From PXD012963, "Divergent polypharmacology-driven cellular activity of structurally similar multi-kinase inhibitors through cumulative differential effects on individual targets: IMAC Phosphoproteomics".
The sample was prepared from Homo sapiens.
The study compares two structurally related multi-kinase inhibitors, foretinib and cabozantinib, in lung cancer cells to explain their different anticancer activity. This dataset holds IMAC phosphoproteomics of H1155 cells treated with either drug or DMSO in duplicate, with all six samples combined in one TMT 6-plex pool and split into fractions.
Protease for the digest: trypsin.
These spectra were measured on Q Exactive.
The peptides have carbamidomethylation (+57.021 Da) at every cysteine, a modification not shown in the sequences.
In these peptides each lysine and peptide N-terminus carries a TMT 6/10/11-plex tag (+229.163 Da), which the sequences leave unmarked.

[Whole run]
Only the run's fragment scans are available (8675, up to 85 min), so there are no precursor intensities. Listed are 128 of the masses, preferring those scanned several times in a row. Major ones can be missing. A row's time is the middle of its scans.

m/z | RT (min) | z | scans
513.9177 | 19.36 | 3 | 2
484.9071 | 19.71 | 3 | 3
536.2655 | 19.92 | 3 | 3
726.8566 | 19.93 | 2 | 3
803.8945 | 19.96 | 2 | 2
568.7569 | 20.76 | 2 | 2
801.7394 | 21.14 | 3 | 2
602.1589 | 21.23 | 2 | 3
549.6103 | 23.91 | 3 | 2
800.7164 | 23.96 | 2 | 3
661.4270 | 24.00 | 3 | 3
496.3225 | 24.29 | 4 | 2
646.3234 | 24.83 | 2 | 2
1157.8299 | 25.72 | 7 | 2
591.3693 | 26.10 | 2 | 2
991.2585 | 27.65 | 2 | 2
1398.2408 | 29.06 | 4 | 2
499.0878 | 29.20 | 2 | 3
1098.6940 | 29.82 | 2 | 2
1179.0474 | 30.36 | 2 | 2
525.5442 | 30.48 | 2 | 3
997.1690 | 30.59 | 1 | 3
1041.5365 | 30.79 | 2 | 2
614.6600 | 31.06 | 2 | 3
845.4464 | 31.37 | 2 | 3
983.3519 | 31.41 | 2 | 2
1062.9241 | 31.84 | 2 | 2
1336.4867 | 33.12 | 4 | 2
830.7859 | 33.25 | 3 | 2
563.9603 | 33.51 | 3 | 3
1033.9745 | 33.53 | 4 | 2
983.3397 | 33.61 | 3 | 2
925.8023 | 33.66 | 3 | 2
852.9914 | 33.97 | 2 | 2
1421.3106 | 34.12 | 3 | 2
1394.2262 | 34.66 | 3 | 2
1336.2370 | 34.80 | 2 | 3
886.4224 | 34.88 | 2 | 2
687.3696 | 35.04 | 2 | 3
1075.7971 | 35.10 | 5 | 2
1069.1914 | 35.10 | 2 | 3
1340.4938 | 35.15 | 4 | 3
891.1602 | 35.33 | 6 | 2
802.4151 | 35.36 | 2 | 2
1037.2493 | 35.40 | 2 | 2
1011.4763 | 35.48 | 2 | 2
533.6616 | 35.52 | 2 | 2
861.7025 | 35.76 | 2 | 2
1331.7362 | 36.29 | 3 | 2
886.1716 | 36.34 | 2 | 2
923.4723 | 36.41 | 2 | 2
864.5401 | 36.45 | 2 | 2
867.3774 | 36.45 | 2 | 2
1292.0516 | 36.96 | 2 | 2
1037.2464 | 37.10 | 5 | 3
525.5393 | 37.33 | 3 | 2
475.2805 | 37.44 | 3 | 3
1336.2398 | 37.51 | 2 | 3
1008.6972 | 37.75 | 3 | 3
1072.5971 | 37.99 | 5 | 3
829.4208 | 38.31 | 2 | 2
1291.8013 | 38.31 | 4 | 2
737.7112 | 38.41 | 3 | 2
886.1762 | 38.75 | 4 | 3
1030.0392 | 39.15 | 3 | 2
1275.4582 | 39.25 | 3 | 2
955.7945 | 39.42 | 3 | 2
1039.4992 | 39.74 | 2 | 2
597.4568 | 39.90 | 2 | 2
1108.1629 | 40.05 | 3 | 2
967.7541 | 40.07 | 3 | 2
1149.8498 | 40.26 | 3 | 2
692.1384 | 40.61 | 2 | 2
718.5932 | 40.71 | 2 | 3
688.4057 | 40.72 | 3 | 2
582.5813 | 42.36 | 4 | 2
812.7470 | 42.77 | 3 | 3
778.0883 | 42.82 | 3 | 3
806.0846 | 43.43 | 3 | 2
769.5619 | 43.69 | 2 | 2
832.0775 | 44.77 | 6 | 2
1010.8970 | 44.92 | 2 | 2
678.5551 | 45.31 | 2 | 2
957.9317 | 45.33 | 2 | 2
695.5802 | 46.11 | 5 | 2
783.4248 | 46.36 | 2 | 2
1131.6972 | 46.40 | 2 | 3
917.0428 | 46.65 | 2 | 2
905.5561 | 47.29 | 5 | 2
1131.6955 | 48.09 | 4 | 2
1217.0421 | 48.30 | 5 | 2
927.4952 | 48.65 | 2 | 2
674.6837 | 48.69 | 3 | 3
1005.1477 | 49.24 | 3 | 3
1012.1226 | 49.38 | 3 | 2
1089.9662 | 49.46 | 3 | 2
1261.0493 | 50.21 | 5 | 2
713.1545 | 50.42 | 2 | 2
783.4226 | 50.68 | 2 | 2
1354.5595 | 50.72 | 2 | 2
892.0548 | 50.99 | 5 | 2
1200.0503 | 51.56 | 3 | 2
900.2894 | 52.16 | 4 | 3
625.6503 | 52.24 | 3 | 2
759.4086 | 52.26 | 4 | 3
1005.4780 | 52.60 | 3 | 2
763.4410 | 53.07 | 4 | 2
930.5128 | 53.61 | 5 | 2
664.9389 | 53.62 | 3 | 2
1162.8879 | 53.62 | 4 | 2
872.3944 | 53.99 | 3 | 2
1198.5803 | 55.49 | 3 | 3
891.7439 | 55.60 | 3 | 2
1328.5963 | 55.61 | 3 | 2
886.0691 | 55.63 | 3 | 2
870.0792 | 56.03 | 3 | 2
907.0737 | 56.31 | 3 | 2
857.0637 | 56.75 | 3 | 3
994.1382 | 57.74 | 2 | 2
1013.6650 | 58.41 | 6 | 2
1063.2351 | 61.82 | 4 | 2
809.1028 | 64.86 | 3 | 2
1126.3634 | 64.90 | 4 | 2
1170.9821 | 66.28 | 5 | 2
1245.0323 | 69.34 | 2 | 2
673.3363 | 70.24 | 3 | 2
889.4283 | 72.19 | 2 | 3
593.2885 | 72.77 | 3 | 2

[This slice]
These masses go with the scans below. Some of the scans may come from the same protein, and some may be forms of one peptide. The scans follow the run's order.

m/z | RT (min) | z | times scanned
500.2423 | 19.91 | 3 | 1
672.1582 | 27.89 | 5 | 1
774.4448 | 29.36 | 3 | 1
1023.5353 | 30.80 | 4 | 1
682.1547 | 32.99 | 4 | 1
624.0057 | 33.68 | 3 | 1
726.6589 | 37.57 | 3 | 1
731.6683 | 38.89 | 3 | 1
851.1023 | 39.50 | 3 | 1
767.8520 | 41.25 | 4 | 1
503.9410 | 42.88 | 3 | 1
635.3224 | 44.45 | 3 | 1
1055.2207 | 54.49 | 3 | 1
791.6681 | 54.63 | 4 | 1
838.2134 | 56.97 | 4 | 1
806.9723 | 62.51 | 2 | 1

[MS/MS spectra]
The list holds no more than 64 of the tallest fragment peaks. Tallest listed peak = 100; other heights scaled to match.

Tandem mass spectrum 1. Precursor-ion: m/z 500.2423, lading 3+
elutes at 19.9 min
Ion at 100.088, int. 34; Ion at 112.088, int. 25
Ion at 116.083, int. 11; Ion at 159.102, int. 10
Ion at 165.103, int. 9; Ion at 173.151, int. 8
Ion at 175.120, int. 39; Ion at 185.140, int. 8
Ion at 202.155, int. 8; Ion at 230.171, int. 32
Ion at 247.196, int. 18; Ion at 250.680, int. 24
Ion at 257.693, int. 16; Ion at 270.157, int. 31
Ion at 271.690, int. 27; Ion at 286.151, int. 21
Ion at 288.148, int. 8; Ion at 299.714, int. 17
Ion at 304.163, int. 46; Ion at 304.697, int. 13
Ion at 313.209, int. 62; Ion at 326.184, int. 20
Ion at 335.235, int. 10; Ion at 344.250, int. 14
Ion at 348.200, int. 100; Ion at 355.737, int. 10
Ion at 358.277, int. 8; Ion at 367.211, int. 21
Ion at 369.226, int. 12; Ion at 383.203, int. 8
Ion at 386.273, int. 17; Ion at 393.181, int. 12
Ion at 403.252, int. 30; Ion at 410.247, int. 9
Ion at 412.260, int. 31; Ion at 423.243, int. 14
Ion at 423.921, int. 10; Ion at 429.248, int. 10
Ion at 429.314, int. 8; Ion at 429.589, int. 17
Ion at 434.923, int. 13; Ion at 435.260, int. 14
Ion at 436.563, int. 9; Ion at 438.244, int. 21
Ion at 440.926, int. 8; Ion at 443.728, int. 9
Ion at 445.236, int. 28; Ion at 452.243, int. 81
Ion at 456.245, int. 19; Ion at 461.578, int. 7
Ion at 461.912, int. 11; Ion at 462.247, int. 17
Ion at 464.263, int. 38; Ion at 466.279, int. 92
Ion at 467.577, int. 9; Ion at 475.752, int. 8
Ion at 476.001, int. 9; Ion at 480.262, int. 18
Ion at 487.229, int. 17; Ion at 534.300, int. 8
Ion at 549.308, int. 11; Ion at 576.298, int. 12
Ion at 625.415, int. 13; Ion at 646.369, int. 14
Proposed sequence: RRT(+79.97)TAT(+79.97)TFR [leaning]; RRT(+79.97)T(+79.97)ATTFR [doubtful]; RRT(+79.97)TATT(+79.97)FR [doubtful]
Marked peaks under the best match: 112.088 is Imm-R-NH3 | 175.120 is y1+ | 230.171 is tag ion | 271.690 is b2++ | 313.209 is b3-H3PO4++ | 358.277 is a1+ | 386.273 is b1+ | 423.243 is y3+ | 467.577 is precursor-H3PO4+++ | 625.415 is b3-H3PO4+

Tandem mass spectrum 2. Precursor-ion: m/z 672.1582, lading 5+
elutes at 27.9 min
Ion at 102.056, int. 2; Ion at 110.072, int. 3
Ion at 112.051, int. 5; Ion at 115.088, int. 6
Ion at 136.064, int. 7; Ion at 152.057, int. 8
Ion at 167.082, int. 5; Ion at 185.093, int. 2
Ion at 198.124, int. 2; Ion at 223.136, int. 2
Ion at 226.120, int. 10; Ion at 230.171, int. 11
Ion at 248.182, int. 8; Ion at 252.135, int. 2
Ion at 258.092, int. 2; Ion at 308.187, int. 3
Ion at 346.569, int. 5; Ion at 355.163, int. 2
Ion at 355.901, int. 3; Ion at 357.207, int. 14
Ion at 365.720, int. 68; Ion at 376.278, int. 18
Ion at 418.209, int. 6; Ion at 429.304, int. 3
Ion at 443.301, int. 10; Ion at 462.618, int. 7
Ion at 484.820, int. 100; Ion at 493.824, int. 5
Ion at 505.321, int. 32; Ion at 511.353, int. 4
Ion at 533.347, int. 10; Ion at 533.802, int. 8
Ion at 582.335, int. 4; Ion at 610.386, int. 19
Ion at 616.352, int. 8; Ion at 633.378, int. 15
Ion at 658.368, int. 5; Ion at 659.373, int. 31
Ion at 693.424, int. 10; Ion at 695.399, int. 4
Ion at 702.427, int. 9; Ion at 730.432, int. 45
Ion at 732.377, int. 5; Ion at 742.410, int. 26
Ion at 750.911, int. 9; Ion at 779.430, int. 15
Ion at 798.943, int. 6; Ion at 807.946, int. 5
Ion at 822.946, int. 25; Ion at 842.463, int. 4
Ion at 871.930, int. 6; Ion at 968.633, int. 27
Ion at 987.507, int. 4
Proposed sequence: VKAQT(+79.97)PPGPSLSGSKS(+79.97)PCPQEK [leaning]; VKAQT(+79.97)PPGPSLSGS(+79.97)KSPCPQEK [doubtful]
Marked peaks under the best match: 102.056 is Imm-E | 167.082 is internal-PS-H2O | 185.093 is internal-PS | 198.124 is internal-PQ-CO | 226.120 is internal-PQ | 230.171 is tag ion | 252.135 is internal-PPG | 258.092 is internal-PC | 308.187 is y3-H2O++ | 355.163 is internal-PQE | 357.207 is y4-NH3++ | 365.720 is y4++ | 376.278 is y1+ | 429.304 is internal-KA | 443.301 is b4++ | 484.820 is b5-H3PO4++ | 505.321 is y2+ | 533.347 is b6-H3PO4++ | 582.335 is b6++ | 610.386 is b8-H3PO4++ | 616.352 is y3-NH3+ | 633.378 is y3+ | 659.373 is b8++ | 702.427 is b10-H3PO4++ | 730.432 is y4+ | 742.410 is b10-H2O++ | 750.911 is y9-H3PO4++ | 779.430 is y10-H3PO4++ | 822.946 is y11-H3PO4++ | 842.463 is b12-H2O++ | 871.930 is y11++ | 968.633 is b5-H3PO4+

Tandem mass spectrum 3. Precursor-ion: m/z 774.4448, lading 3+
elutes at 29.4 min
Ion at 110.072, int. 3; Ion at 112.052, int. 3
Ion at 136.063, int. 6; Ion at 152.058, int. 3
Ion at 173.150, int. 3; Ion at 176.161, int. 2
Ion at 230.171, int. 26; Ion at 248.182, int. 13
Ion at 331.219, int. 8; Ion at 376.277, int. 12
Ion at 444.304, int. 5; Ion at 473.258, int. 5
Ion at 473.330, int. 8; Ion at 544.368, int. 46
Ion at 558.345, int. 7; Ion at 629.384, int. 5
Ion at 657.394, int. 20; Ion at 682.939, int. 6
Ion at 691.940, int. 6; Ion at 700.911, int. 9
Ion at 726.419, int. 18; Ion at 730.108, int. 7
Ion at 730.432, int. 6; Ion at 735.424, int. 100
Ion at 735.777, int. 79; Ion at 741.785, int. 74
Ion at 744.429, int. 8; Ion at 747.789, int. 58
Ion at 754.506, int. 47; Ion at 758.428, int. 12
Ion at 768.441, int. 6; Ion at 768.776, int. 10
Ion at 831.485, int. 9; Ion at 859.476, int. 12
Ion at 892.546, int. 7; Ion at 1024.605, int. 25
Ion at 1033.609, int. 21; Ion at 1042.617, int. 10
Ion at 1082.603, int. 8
Proposed sequence: TLNAETPKSS(+79.97)PLPAK [fairly confident]
Marked peaks: 230.171 is tag ion | 331.219 is b1+ | 376.277 is y1+ | 444.304 is b2+ | 544.368 is y3+ | 558.345 is b3+ | 629.384 is b4+ | 657.394 is b8++ | 682.939 is y9-H3PO4++ | 700.911 is b9++ | 730.432 is a5+ | 735.424 is b10-H3PO4++ | 741.785 is precursor-H3PO4+++ | 754.506 is y5+ | 758.428 is b5+ | 768.441 is precursor-H2O+++ | 768.776 is precursor-NH3+++ | 831.485 is a6+ | 859.476 is b6+

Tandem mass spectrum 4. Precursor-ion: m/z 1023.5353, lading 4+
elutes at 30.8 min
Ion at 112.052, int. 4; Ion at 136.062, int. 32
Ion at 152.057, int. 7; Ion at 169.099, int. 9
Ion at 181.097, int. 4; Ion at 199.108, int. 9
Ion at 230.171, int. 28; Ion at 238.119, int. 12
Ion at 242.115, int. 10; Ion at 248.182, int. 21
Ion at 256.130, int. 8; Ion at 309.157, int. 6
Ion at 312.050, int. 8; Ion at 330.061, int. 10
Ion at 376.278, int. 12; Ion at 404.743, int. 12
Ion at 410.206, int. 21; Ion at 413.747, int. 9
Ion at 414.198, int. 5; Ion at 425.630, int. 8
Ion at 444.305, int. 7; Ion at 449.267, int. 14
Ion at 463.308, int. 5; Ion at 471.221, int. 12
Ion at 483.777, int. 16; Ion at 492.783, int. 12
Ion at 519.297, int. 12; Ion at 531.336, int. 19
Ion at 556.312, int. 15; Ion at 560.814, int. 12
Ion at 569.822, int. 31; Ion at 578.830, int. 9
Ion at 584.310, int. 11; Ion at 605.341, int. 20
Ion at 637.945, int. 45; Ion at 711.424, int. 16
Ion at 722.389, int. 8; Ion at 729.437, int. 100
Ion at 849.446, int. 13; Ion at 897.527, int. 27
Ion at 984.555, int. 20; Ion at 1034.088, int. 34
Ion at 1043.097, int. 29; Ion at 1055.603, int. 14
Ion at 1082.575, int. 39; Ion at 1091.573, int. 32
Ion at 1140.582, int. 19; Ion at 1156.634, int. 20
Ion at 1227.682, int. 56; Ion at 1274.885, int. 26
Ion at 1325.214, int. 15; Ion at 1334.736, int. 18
Proposed sequence: TLSPTPASATAPTSQGIPTS(+79.97)DEEST(+79.97)PKKSK [doubtful]; TLSPTPASATAPTSQGIPTS(+79.97)DEES(+79.97)TPKKSK [doubtful]; TLSPTPASATAPTSQGIPT(+79.97)SDEEST(+79.97)PKKSK [doubtful]; TLSPTPASATAPTS(+79.97)QGIPTSDEEST(+79.97)PKKSK [doubtful]
Marked peaks under the best match: 230.171 is tag ion | 238.119 is internal-PAS-H2O | 256.130 is internal-PAS | 376.278 is y1+ | 414.198 is internal-PTSQ | 425.630 is y5+++ | 444.305 is b2+ | 463.308 is y2+ | 471.221 is internal-PTSQG | 531.336 is b3+ | 584.310 is internal-PTSQGI | 637.945 is y5++ | 711.424 is b5-H2O+ | 729.437 is b5+ | 897.527 is b7+ | 984.555 is b8+ | 1055.603 is b9+ | 1156.634 is b10+ | 1227.682 is b11+ | 1274.885 is y5+

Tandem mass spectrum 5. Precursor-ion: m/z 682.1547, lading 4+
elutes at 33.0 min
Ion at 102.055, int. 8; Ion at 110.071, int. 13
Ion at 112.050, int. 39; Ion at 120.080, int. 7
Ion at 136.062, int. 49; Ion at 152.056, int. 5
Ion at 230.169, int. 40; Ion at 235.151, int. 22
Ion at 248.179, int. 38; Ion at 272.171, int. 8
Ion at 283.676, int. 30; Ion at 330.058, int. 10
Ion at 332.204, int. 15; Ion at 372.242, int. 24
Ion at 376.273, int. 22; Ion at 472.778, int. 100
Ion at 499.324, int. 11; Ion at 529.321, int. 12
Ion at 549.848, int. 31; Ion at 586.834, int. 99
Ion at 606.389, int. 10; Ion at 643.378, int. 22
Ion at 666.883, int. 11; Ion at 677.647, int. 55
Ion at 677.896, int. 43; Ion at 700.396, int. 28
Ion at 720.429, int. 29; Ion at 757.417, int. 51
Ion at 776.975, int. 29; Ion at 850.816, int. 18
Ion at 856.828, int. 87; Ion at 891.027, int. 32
Proposed sequence: NKQDLDINNITTYKK picked at isotope +1 [confident]
Marked peaks: 230.169 is tag ion | 376.273 is y1+ | 472.778 is b4++ | 499.324 is y4++ | 529.321 is b5++ | 549.848 is y5++ | 586.834 is b6++ | 606.389 is y6++ | 643.378 is b7++ | 677.647 is precursor-NH3++++ | 677.896 is precursor-NH3++++ iso1 | 700.396 is b8++ | 720.429 is y8++ | 757.417 is b9++ | 776.975 is y9++ | 891.027 is y11++

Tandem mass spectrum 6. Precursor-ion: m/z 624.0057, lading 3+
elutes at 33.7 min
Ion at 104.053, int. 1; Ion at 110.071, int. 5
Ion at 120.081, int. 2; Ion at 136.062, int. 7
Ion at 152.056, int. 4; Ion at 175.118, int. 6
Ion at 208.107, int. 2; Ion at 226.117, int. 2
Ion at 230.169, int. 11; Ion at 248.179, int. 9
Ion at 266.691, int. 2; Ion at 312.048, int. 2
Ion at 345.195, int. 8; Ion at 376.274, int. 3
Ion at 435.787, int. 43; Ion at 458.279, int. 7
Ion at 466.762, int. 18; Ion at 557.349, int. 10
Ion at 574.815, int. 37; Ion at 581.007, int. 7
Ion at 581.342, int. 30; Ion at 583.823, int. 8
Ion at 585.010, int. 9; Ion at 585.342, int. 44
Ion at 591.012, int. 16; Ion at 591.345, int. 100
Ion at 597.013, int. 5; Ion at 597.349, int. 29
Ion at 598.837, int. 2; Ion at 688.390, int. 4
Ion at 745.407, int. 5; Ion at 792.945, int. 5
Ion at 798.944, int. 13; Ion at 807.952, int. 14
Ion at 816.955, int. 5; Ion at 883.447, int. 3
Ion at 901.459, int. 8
Proposed sequence: DLVMGSS(+79.97)PQLKR picked at isotope +1 [leaning]; DLVMGS(+79.97)SPQLKR picked at isotope +1 [doubtful]
Marked peaks under the best match: 104.053 is Imm-M | 175.118 is y1+ | 230.169 is tag ion | 266.691 is y2++ | 345.195 is b1+ | 435.787 is y5++ | 458.279 is b2+ | 557.349 is b3+ | 591.012 is precursor-H3PO4+++ | 591.345 is precursor-H3PO4+++ iso1 | 688.390 is b4+ | 745.407 is b5+ | 901.459 is b7-H3PO4+

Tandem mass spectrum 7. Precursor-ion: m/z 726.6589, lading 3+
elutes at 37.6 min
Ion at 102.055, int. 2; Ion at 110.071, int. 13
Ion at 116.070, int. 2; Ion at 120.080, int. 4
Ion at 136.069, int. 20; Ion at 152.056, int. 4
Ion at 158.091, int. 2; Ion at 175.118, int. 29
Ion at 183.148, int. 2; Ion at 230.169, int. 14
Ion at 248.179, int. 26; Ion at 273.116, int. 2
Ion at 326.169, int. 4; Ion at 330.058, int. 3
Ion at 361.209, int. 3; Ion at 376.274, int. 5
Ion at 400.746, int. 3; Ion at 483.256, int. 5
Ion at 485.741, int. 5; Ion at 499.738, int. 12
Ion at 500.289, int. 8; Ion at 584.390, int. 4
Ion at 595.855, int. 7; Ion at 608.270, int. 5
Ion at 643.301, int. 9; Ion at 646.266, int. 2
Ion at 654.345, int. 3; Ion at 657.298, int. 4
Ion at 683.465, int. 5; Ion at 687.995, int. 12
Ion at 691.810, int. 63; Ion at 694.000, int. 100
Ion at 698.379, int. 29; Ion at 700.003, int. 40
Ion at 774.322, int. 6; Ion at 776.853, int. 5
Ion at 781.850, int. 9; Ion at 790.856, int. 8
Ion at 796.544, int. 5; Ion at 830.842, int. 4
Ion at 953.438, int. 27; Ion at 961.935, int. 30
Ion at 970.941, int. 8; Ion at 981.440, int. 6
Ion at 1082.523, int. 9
Proposed sequence: MSCFSRPSMS(+79.97)PTPLDR [fairly confident]
Marked peaks: 120.080 is Imm-F | 158.091 is y1-NH3+ | 175.118 is y1+ | 230.169 is tag ion | 273.116 is y2-NH3+ | 326.169 is internal-PLD | 361.209 is b1+ | 483.256 is y4-NH3+ | 499.738 is b6++ | 608.270 is b3+ | 657.298 is b9++ | 691.810 is b10-H3PO4++ | 694.000 is precursor-H3PO4+++ | 698.379 is y6+ | 776.853 is y13-H2O++ | 790.856 is b12-H3PO4++ | 830.842 is b12-H2O++ | 953.438 is b15-H3PO4++ | 981.440 is b6-NH3+ | 1082.523 is y10-H3PO4+

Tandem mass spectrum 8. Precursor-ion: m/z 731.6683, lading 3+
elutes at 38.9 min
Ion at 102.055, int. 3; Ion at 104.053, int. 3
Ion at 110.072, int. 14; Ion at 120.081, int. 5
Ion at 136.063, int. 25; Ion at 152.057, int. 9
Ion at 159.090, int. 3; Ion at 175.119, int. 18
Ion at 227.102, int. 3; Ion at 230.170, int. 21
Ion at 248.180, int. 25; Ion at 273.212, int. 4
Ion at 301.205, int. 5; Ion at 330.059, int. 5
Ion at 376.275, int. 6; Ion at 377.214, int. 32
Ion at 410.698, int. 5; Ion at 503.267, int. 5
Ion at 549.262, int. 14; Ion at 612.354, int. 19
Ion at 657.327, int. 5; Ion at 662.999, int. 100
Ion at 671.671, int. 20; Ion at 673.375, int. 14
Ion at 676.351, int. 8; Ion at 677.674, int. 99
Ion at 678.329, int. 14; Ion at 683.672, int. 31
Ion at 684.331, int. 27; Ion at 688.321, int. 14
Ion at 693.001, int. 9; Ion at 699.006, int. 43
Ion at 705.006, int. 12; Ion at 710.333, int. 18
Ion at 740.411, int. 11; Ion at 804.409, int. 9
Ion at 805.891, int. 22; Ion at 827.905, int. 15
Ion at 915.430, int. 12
Proposed sequence: AM(+15.99)LDQLMGTS(+79.97)RDGDTTR [leaning]; AM(+15.99)LDQLMGT(+79.97)SRDGDTTR [doubtful]
Marked peaks under the best match: 104.053 is Imm-M | 175.119 is y1+ | 230.170 is tag ion | 273.212 is a1+ | 301.205 is b1+ | 377.214 is y3+ | 410.698 is y7++ | 549.262 is y5+ | 612.354 is b4-CH4SO+ | 676.351 is b4+ | 699.006 is precursor-H3PO4+++ | 710.333 is y13-H3PO4++ | 740.411 is b5-CH4SO+ | 804.409 is b5+

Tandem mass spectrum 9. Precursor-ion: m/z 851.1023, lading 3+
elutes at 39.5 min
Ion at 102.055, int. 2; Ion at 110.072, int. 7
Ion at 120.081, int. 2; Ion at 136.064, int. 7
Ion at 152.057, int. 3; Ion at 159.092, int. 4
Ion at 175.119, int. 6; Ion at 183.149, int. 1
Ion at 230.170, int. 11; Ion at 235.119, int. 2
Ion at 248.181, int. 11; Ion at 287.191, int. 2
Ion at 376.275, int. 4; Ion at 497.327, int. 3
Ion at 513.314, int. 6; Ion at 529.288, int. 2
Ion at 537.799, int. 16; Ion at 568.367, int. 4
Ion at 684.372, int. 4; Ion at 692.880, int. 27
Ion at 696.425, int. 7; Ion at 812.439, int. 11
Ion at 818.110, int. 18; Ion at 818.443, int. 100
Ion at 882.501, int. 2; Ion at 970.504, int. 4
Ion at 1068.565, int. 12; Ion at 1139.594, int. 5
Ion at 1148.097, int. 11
Proposed sequence: GPIAQWADGAIS(+79.97)PNGHRPQLR picked at isotope +1 [fairly confident]
Marked peaks: 110.072 is Imm-H | 159.092 is Imm-W | 175.119 is y1+ | 230.170 is tag ion | 287.191 is b1+ | 497.327 is b3+ | 513.314 is y4+ | 529.288 is y9-NH3++ | 537.799 is y9++ | 568.367 is b4+ | 692.880 is y13-H3PO4++ | 696.425 is b5+ | 818.110 is precursor-H3PO4+++ | 818.443 is precursor-H3PO4+++ iso1 | 882.501 is b6+ | 970.504 is b17-H3PO4++ | 1068.565 is b8+ | 1139.594 is b20-H3PO4++

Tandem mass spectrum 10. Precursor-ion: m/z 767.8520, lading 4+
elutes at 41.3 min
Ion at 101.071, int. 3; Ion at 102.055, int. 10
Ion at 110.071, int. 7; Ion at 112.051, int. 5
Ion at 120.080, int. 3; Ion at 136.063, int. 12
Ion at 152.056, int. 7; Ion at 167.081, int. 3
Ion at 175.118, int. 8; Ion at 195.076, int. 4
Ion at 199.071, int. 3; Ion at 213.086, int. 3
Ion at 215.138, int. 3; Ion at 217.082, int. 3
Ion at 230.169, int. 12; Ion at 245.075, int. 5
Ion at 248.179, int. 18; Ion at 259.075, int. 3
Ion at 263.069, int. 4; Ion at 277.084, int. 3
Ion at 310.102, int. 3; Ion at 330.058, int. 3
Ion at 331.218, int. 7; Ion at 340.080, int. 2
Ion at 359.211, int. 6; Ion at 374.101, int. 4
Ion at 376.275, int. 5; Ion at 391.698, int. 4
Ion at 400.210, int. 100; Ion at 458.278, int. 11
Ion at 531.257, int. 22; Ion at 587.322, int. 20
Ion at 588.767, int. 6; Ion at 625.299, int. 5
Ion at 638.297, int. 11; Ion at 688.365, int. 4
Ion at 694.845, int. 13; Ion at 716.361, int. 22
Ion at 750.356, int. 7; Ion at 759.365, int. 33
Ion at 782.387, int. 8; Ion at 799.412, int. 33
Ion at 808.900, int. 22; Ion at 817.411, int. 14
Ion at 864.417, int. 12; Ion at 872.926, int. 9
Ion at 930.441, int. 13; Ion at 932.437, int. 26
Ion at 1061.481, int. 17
Proposed sequence: EVEETDEM(+15.99)DQVELVDFDPNQERR picked at isotope +1 [confident]
Marked peaks: 101.071 is Imm-Q | 102.055 is Imm-E | 120.080 is Imm-F | 175.118 is y1+ | 199.071 is internal-TD-H2O | 213.086 is internal-DP | 217.082 is internal-TD | 230.169 is tag ion | 245.075 is internal-DE | 259.075 is internal-EM(+15.99)-H2O | 263.069 is internal-M(+15.99)D | 277.084 is internal-EM(+15.99) | 331.218 is y2+ | 359.211 is b1+ | 391.698 is y6-NH3++ | 400.210 is y6++ | 458.278 is b2+ | 531.257 is y8++ | 587.322 is b3+ | 588.767 is y9++ | 625.299 is internal-PNQER | 638.297 is y10++ | 688.365 is a4+ | 694.845 is y11++ | 716.361 is b4+ | 750.356 is y12-H2O++ | 759.365 is y12++ | 782.387 is y6-NH3+ | 799.412 is y6+ | 808.900 is y13++ | 817.411 is b5+ | 864.417 is y14-NH3++ | 872.926 is y14++ | 930.441 is y15++ | 932.437 is b6+ | 1061.481 is b7+

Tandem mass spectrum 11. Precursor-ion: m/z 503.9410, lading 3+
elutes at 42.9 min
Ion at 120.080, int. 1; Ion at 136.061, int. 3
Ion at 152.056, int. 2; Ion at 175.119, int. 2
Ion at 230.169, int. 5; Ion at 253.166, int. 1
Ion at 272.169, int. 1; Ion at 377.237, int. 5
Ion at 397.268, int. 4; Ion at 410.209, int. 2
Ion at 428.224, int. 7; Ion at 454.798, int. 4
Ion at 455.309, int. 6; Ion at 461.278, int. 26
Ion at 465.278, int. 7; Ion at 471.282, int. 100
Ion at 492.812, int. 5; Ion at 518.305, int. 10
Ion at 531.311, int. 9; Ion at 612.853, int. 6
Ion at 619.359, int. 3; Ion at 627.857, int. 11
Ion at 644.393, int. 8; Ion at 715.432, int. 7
Proposed sequence: FPGLALRPS(+79.97)SR [tentative]; FPGLALRPSS(+79.97)R [tentative]
Marked peaks under the best match: 120.080 is Imm-F | 175.119 is y1+ | 230.169 is tag ion | 377.237 is b1+ | 428.224 is y4-H3PO4+ | 471.282 is precursor-H3PO4+++ | 492.812 is b7++ | 518.305 is y10-H3PO4++ | 531.311 is b3+ | 619.359 is b10-H3PO4++ | 644.393 is b4+ | 715.432 is b5+

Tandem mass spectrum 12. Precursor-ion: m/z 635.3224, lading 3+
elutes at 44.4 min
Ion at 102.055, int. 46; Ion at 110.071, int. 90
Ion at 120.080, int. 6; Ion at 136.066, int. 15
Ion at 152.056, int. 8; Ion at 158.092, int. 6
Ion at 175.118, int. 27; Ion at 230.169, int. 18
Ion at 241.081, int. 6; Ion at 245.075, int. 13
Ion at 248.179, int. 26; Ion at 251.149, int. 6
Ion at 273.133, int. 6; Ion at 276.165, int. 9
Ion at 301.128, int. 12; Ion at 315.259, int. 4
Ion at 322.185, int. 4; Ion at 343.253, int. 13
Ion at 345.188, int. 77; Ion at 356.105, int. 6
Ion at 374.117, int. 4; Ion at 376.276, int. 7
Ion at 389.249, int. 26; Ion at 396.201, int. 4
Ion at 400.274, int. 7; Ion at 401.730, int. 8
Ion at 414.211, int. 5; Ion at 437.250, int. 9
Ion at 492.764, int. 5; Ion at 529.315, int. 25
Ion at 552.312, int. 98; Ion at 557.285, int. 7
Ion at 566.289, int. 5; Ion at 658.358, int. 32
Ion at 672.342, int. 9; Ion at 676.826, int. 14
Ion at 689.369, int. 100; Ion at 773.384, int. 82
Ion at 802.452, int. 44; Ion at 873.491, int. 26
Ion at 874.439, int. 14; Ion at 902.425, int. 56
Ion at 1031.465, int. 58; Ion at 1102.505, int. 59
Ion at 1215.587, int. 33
Proposed sequence: LGEEDEEALHYLTR [confident]
Marked peaks: 102.055 is Imm-E | 110.071 is Imm-H | 158.092 is y1-NH3+ | 175.118 is y1+ | 230.169 is tag ion | 245.075 is internal-ED | 251.149 is internal-LH | 273.133 is internal-HY-CO | 276.165 is y2+ | 301.128 is internal-HY | 315.259 is a1+ | 322.185 is internal-ALH | 343.253 is b1+ | 345.188 is y5++ | 356.105 is internal-EED-H2O | 374.117 is internal-EED | 389.249 is y3+ | 400.274 is b2+ | 401.730 is y6++ | 414.211 is internal-LHY | 437.250 is y7++ | 492.764 is y8-H2O++ | 529.315 is b3+ | 552.312 is y4+ | 557.285 is y9-H2O++ | 566.289 is y9++ | 658.358 is b4+ | 672.342 is y5-NH3+ | 676.826 is b10++ | 689.369 is y5+ | 773.384 is b5+ | 802.452 is y6+ | 873.491 is y7+ | 902.425 is b6+ | 1031.465 is b7+ | 1102.505 is b8+ | 1215.587 is b9+

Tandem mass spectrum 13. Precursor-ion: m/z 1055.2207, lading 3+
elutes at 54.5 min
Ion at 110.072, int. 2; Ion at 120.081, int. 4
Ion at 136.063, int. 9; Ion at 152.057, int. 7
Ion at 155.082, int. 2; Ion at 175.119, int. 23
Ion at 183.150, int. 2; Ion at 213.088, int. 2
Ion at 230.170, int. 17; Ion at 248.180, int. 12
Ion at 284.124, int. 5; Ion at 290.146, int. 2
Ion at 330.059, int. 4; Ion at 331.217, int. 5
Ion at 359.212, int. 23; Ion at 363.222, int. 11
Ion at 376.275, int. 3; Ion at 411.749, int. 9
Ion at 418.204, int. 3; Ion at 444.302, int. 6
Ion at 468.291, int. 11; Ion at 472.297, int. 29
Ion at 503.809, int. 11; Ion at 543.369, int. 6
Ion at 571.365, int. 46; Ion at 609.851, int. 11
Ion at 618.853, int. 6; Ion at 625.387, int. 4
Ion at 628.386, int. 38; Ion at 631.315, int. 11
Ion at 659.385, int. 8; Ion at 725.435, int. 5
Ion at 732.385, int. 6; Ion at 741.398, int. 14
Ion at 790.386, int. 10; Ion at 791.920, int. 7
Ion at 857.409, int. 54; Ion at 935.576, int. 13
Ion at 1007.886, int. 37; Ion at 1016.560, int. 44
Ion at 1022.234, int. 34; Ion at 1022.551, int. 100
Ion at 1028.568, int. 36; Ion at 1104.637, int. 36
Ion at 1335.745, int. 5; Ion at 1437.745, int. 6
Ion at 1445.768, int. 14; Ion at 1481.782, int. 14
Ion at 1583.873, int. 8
Proposed sequence: ELVGPPLAETVFTPKTS(+79.97)PENVQDR picked at isotope +1 [fairly confident]; ELVGPPLAETVFTPKT(+79.97)SPENVQDR picked at isotope +1 [doubtful]
Marked peaks under the best match: 120.081 is Imm-F | 155.082 is internal-GP | 175.119 is y1+ | 230.170 is tag ion | 290.146 is y2+ | 331.217 is a1+ | 359.212 is b1+ | 418.204 is y3+ | 444.302 is a2+ | 472.297 is b2+ | 543.369 is a3+ | 571.365 is b3+ | 628.386 is b4+ | 631.315 is y5+ | 725.435 is b5+ | 741.398 is y11-H3PO4++ | 790.386 is y11++ | 791.920 is y12-H3PO4++ | 857.409 is y7+ | 935.576 is b7+ | 1022.234 is precursor-H3PO4+++ | 1104.637 is b17-H3PO4++ | 1481.782 is y11-H3PO4+ | 1583.873 is b13+

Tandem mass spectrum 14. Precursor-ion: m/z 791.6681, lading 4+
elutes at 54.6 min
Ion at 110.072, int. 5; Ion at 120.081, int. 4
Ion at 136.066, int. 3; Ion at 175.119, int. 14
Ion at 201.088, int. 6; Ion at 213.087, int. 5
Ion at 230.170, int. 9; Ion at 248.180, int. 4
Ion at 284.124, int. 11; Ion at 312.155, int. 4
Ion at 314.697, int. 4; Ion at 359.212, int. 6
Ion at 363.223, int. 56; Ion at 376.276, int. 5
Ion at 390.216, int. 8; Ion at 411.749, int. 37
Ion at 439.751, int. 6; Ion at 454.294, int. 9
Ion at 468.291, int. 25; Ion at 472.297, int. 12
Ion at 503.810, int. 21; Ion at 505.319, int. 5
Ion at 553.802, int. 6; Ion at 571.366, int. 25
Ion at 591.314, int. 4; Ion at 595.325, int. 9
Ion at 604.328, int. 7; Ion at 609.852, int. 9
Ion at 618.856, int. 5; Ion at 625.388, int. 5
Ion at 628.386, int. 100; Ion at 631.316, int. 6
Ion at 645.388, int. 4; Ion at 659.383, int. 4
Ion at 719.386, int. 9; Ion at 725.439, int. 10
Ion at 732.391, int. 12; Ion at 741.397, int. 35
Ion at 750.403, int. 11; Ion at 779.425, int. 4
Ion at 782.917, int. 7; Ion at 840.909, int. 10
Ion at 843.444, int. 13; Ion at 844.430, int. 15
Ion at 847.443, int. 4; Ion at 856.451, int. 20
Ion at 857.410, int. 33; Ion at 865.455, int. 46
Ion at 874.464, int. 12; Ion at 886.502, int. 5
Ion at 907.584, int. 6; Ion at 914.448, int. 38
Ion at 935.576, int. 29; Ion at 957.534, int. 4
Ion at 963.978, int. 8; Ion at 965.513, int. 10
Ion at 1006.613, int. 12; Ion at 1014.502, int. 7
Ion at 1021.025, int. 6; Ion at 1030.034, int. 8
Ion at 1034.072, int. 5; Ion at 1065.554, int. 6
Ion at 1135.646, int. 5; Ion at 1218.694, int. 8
Proposed sequence: ELVGPPLAETVFTPKTS(+79.97)PENVQDR picked at isotope +1 [leaning]; ELVGPPLAETVFT(+79.97)PKTSPENVQDR picked at isotope +1 [doubtful]; ELVGPPLAETVFTPKT(+79.97)SPENVQDR picked at isotope +1 [doubtful]
Marked peaks under the best match: 120.081 is Imm-F | 175.119 is y1+ | 201.088 is internal-AE | 230.170 is tag ion | 359.212 is b1+ | 472.297 is b2+ | 571.366 is b3+ | 628.386 is b4+ | 631.316 is y5+ | 725.439 is b5+ | 741.397 is y11-H3PO4++ | 840.909 is y12++ | 857.410 is y7+ | 865.455 is y13-H3PO4++ | 907.584 is a7+ | 914.448 is y13++ | 935.576 is b7+ | 963.978 is y14++ | 965.513 is y15-H3PO4++ | 1006.613 is b8+ | 1014.502 is y15++ | 1030.034 is y16-H3PO4++ | 1065.554 is y17-H3PO4++ | 1135.646 is b9+ | 1218.694 is b10-H2O+

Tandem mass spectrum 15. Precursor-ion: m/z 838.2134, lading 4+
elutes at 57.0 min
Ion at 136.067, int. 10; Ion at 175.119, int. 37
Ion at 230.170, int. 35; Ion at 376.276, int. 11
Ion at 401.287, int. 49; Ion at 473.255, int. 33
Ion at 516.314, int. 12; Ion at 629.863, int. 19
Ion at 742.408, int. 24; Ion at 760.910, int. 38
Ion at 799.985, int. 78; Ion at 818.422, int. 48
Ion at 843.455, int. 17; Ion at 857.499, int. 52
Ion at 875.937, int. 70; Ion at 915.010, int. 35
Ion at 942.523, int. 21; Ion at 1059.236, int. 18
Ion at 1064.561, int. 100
Proposed sequence: QDEWIKFDDDKVSIVTPEDILR picked at isotope +1 [confident]
Marked peaks: 175.119 is y1+ | 230.170 is tag ion | 401.287 is y3+ | 473.255 is b2+ | 516.314 is y4+ | 629.863 is b6++ | 742.408 is y6+ | 760.910 is b8++ | 799.985 is y12++ | 818.422 is b9++ | 843.455 is y7+ | 857.499 is y13++ | 875.937 is b10++ | 915.010 is y14++ | 942.523 is y8+

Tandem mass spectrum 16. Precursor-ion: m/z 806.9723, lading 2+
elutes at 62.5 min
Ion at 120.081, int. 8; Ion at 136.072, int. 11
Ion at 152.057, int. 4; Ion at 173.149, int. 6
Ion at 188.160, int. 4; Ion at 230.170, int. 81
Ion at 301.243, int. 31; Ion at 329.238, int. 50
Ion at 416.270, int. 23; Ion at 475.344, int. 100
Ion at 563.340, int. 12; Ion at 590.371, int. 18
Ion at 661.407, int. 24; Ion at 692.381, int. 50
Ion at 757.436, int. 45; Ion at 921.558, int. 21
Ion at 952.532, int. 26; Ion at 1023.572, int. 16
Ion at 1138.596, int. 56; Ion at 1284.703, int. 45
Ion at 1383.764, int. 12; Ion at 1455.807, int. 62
Proposed sequence: VSFELFADKV [confident]
Marked peaks: 120.081 is Imm-F | 230.170 is tag ion | 301.243 is a1+ | 329.238 is b1+ | 416.270 is b2+ | 475.344 is y2+ | 563.340 is b3+ | 590.371 is y3+ | 661.407 is y4+ | 692.381 is b4+ | 921.558 is y6+ | 952.532 is b6+ | 1023.572 is b7+ | 1138.596 is b8+ | 1284.703 is y9+

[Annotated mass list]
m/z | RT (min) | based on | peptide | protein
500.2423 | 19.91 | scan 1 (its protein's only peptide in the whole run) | RRT(+79.97)TAT(+79.97)TFR (site uncertain) | MAGEB1 (rests on one peptide)
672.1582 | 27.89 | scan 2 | VKAQT(+79.97)PPGPSLSGSKS(+79.97)PCPQEK (site uncertain) | SRRM2
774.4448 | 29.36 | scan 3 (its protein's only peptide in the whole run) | TLNAETPKSS(+79.97)PLPAK | MEPCE (rests on one peptide)
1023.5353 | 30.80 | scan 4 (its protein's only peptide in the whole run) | TLSPTPASATAPTSQGIPTS(+79.97)DEEST(+79.97)PKKSK (only a guess) | INCENP, if the peptide is right (rests on one peptide)
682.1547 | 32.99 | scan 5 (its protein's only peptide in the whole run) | NKQDLDINNITTYKK picked at isotope +1 | CALB1 (rests on one peptide)
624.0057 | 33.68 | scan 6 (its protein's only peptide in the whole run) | DLVMGSS(+79.97)PQLKR picked at isotope +1 (site uncertain) | SOWAHC (rests on one peptide)
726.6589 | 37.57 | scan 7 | MSCFSRPSMS(+79.97)PTPLDR | SRRM2
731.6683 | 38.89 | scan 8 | AM(+15.99)LDQLMGTS(+79.97)RDGDTTR (site uncertain) | LUC7L2
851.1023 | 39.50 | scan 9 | GPIAQWADGAIS(+79.97)PNGHRPQLR picked at isotope +1 | WASHC2A (or a close relative)
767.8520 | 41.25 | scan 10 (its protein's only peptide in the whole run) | EVEETDEM(+15.99)DQVELVDFDPNQERR picked at isotope +1 | DNAJA1 (rests on one peptide)
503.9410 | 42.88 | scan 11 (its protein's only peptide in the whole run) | FPGLALRPS(+79.97)SR (site uncertain) | INPP5J (rests on one peptide)
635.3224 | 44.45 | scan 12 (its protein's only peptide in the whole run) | LGEEDEEALHYLTR | SET (rests on one peptide)
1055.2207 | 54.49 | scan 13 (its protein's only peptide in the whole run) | ELVGPPLAETVFTPKTS(+79.97)PENVQDR picked at isotope +1 (site uncertain) | RANBP2 (rests on one peptide)
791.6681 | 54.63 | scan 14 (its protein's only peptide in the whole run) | ELVGPPLAETVFTPKTS(+79.97)PENVQDR picked at isotope +1 (site uncertain) | RANBP2 (rests on one peptide)
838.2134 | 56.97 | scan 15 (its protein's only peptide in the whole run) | QDEWIKFDDDKVSIVTPEDILR picked at isotope +1 | USP14 (rests on one peptide)
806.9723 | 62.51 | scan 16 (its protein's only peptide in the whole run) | VSFELFADKV | PPIA (rests on one peptide)

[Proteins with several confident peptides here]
- Scans 2 and 7: 2 peptides of Serine/arginine repetitive matrix protein 2 (SRRM2, Q9UQ35). These scans cover residues 999-1020 and 2114-2129 of its 2752 residues.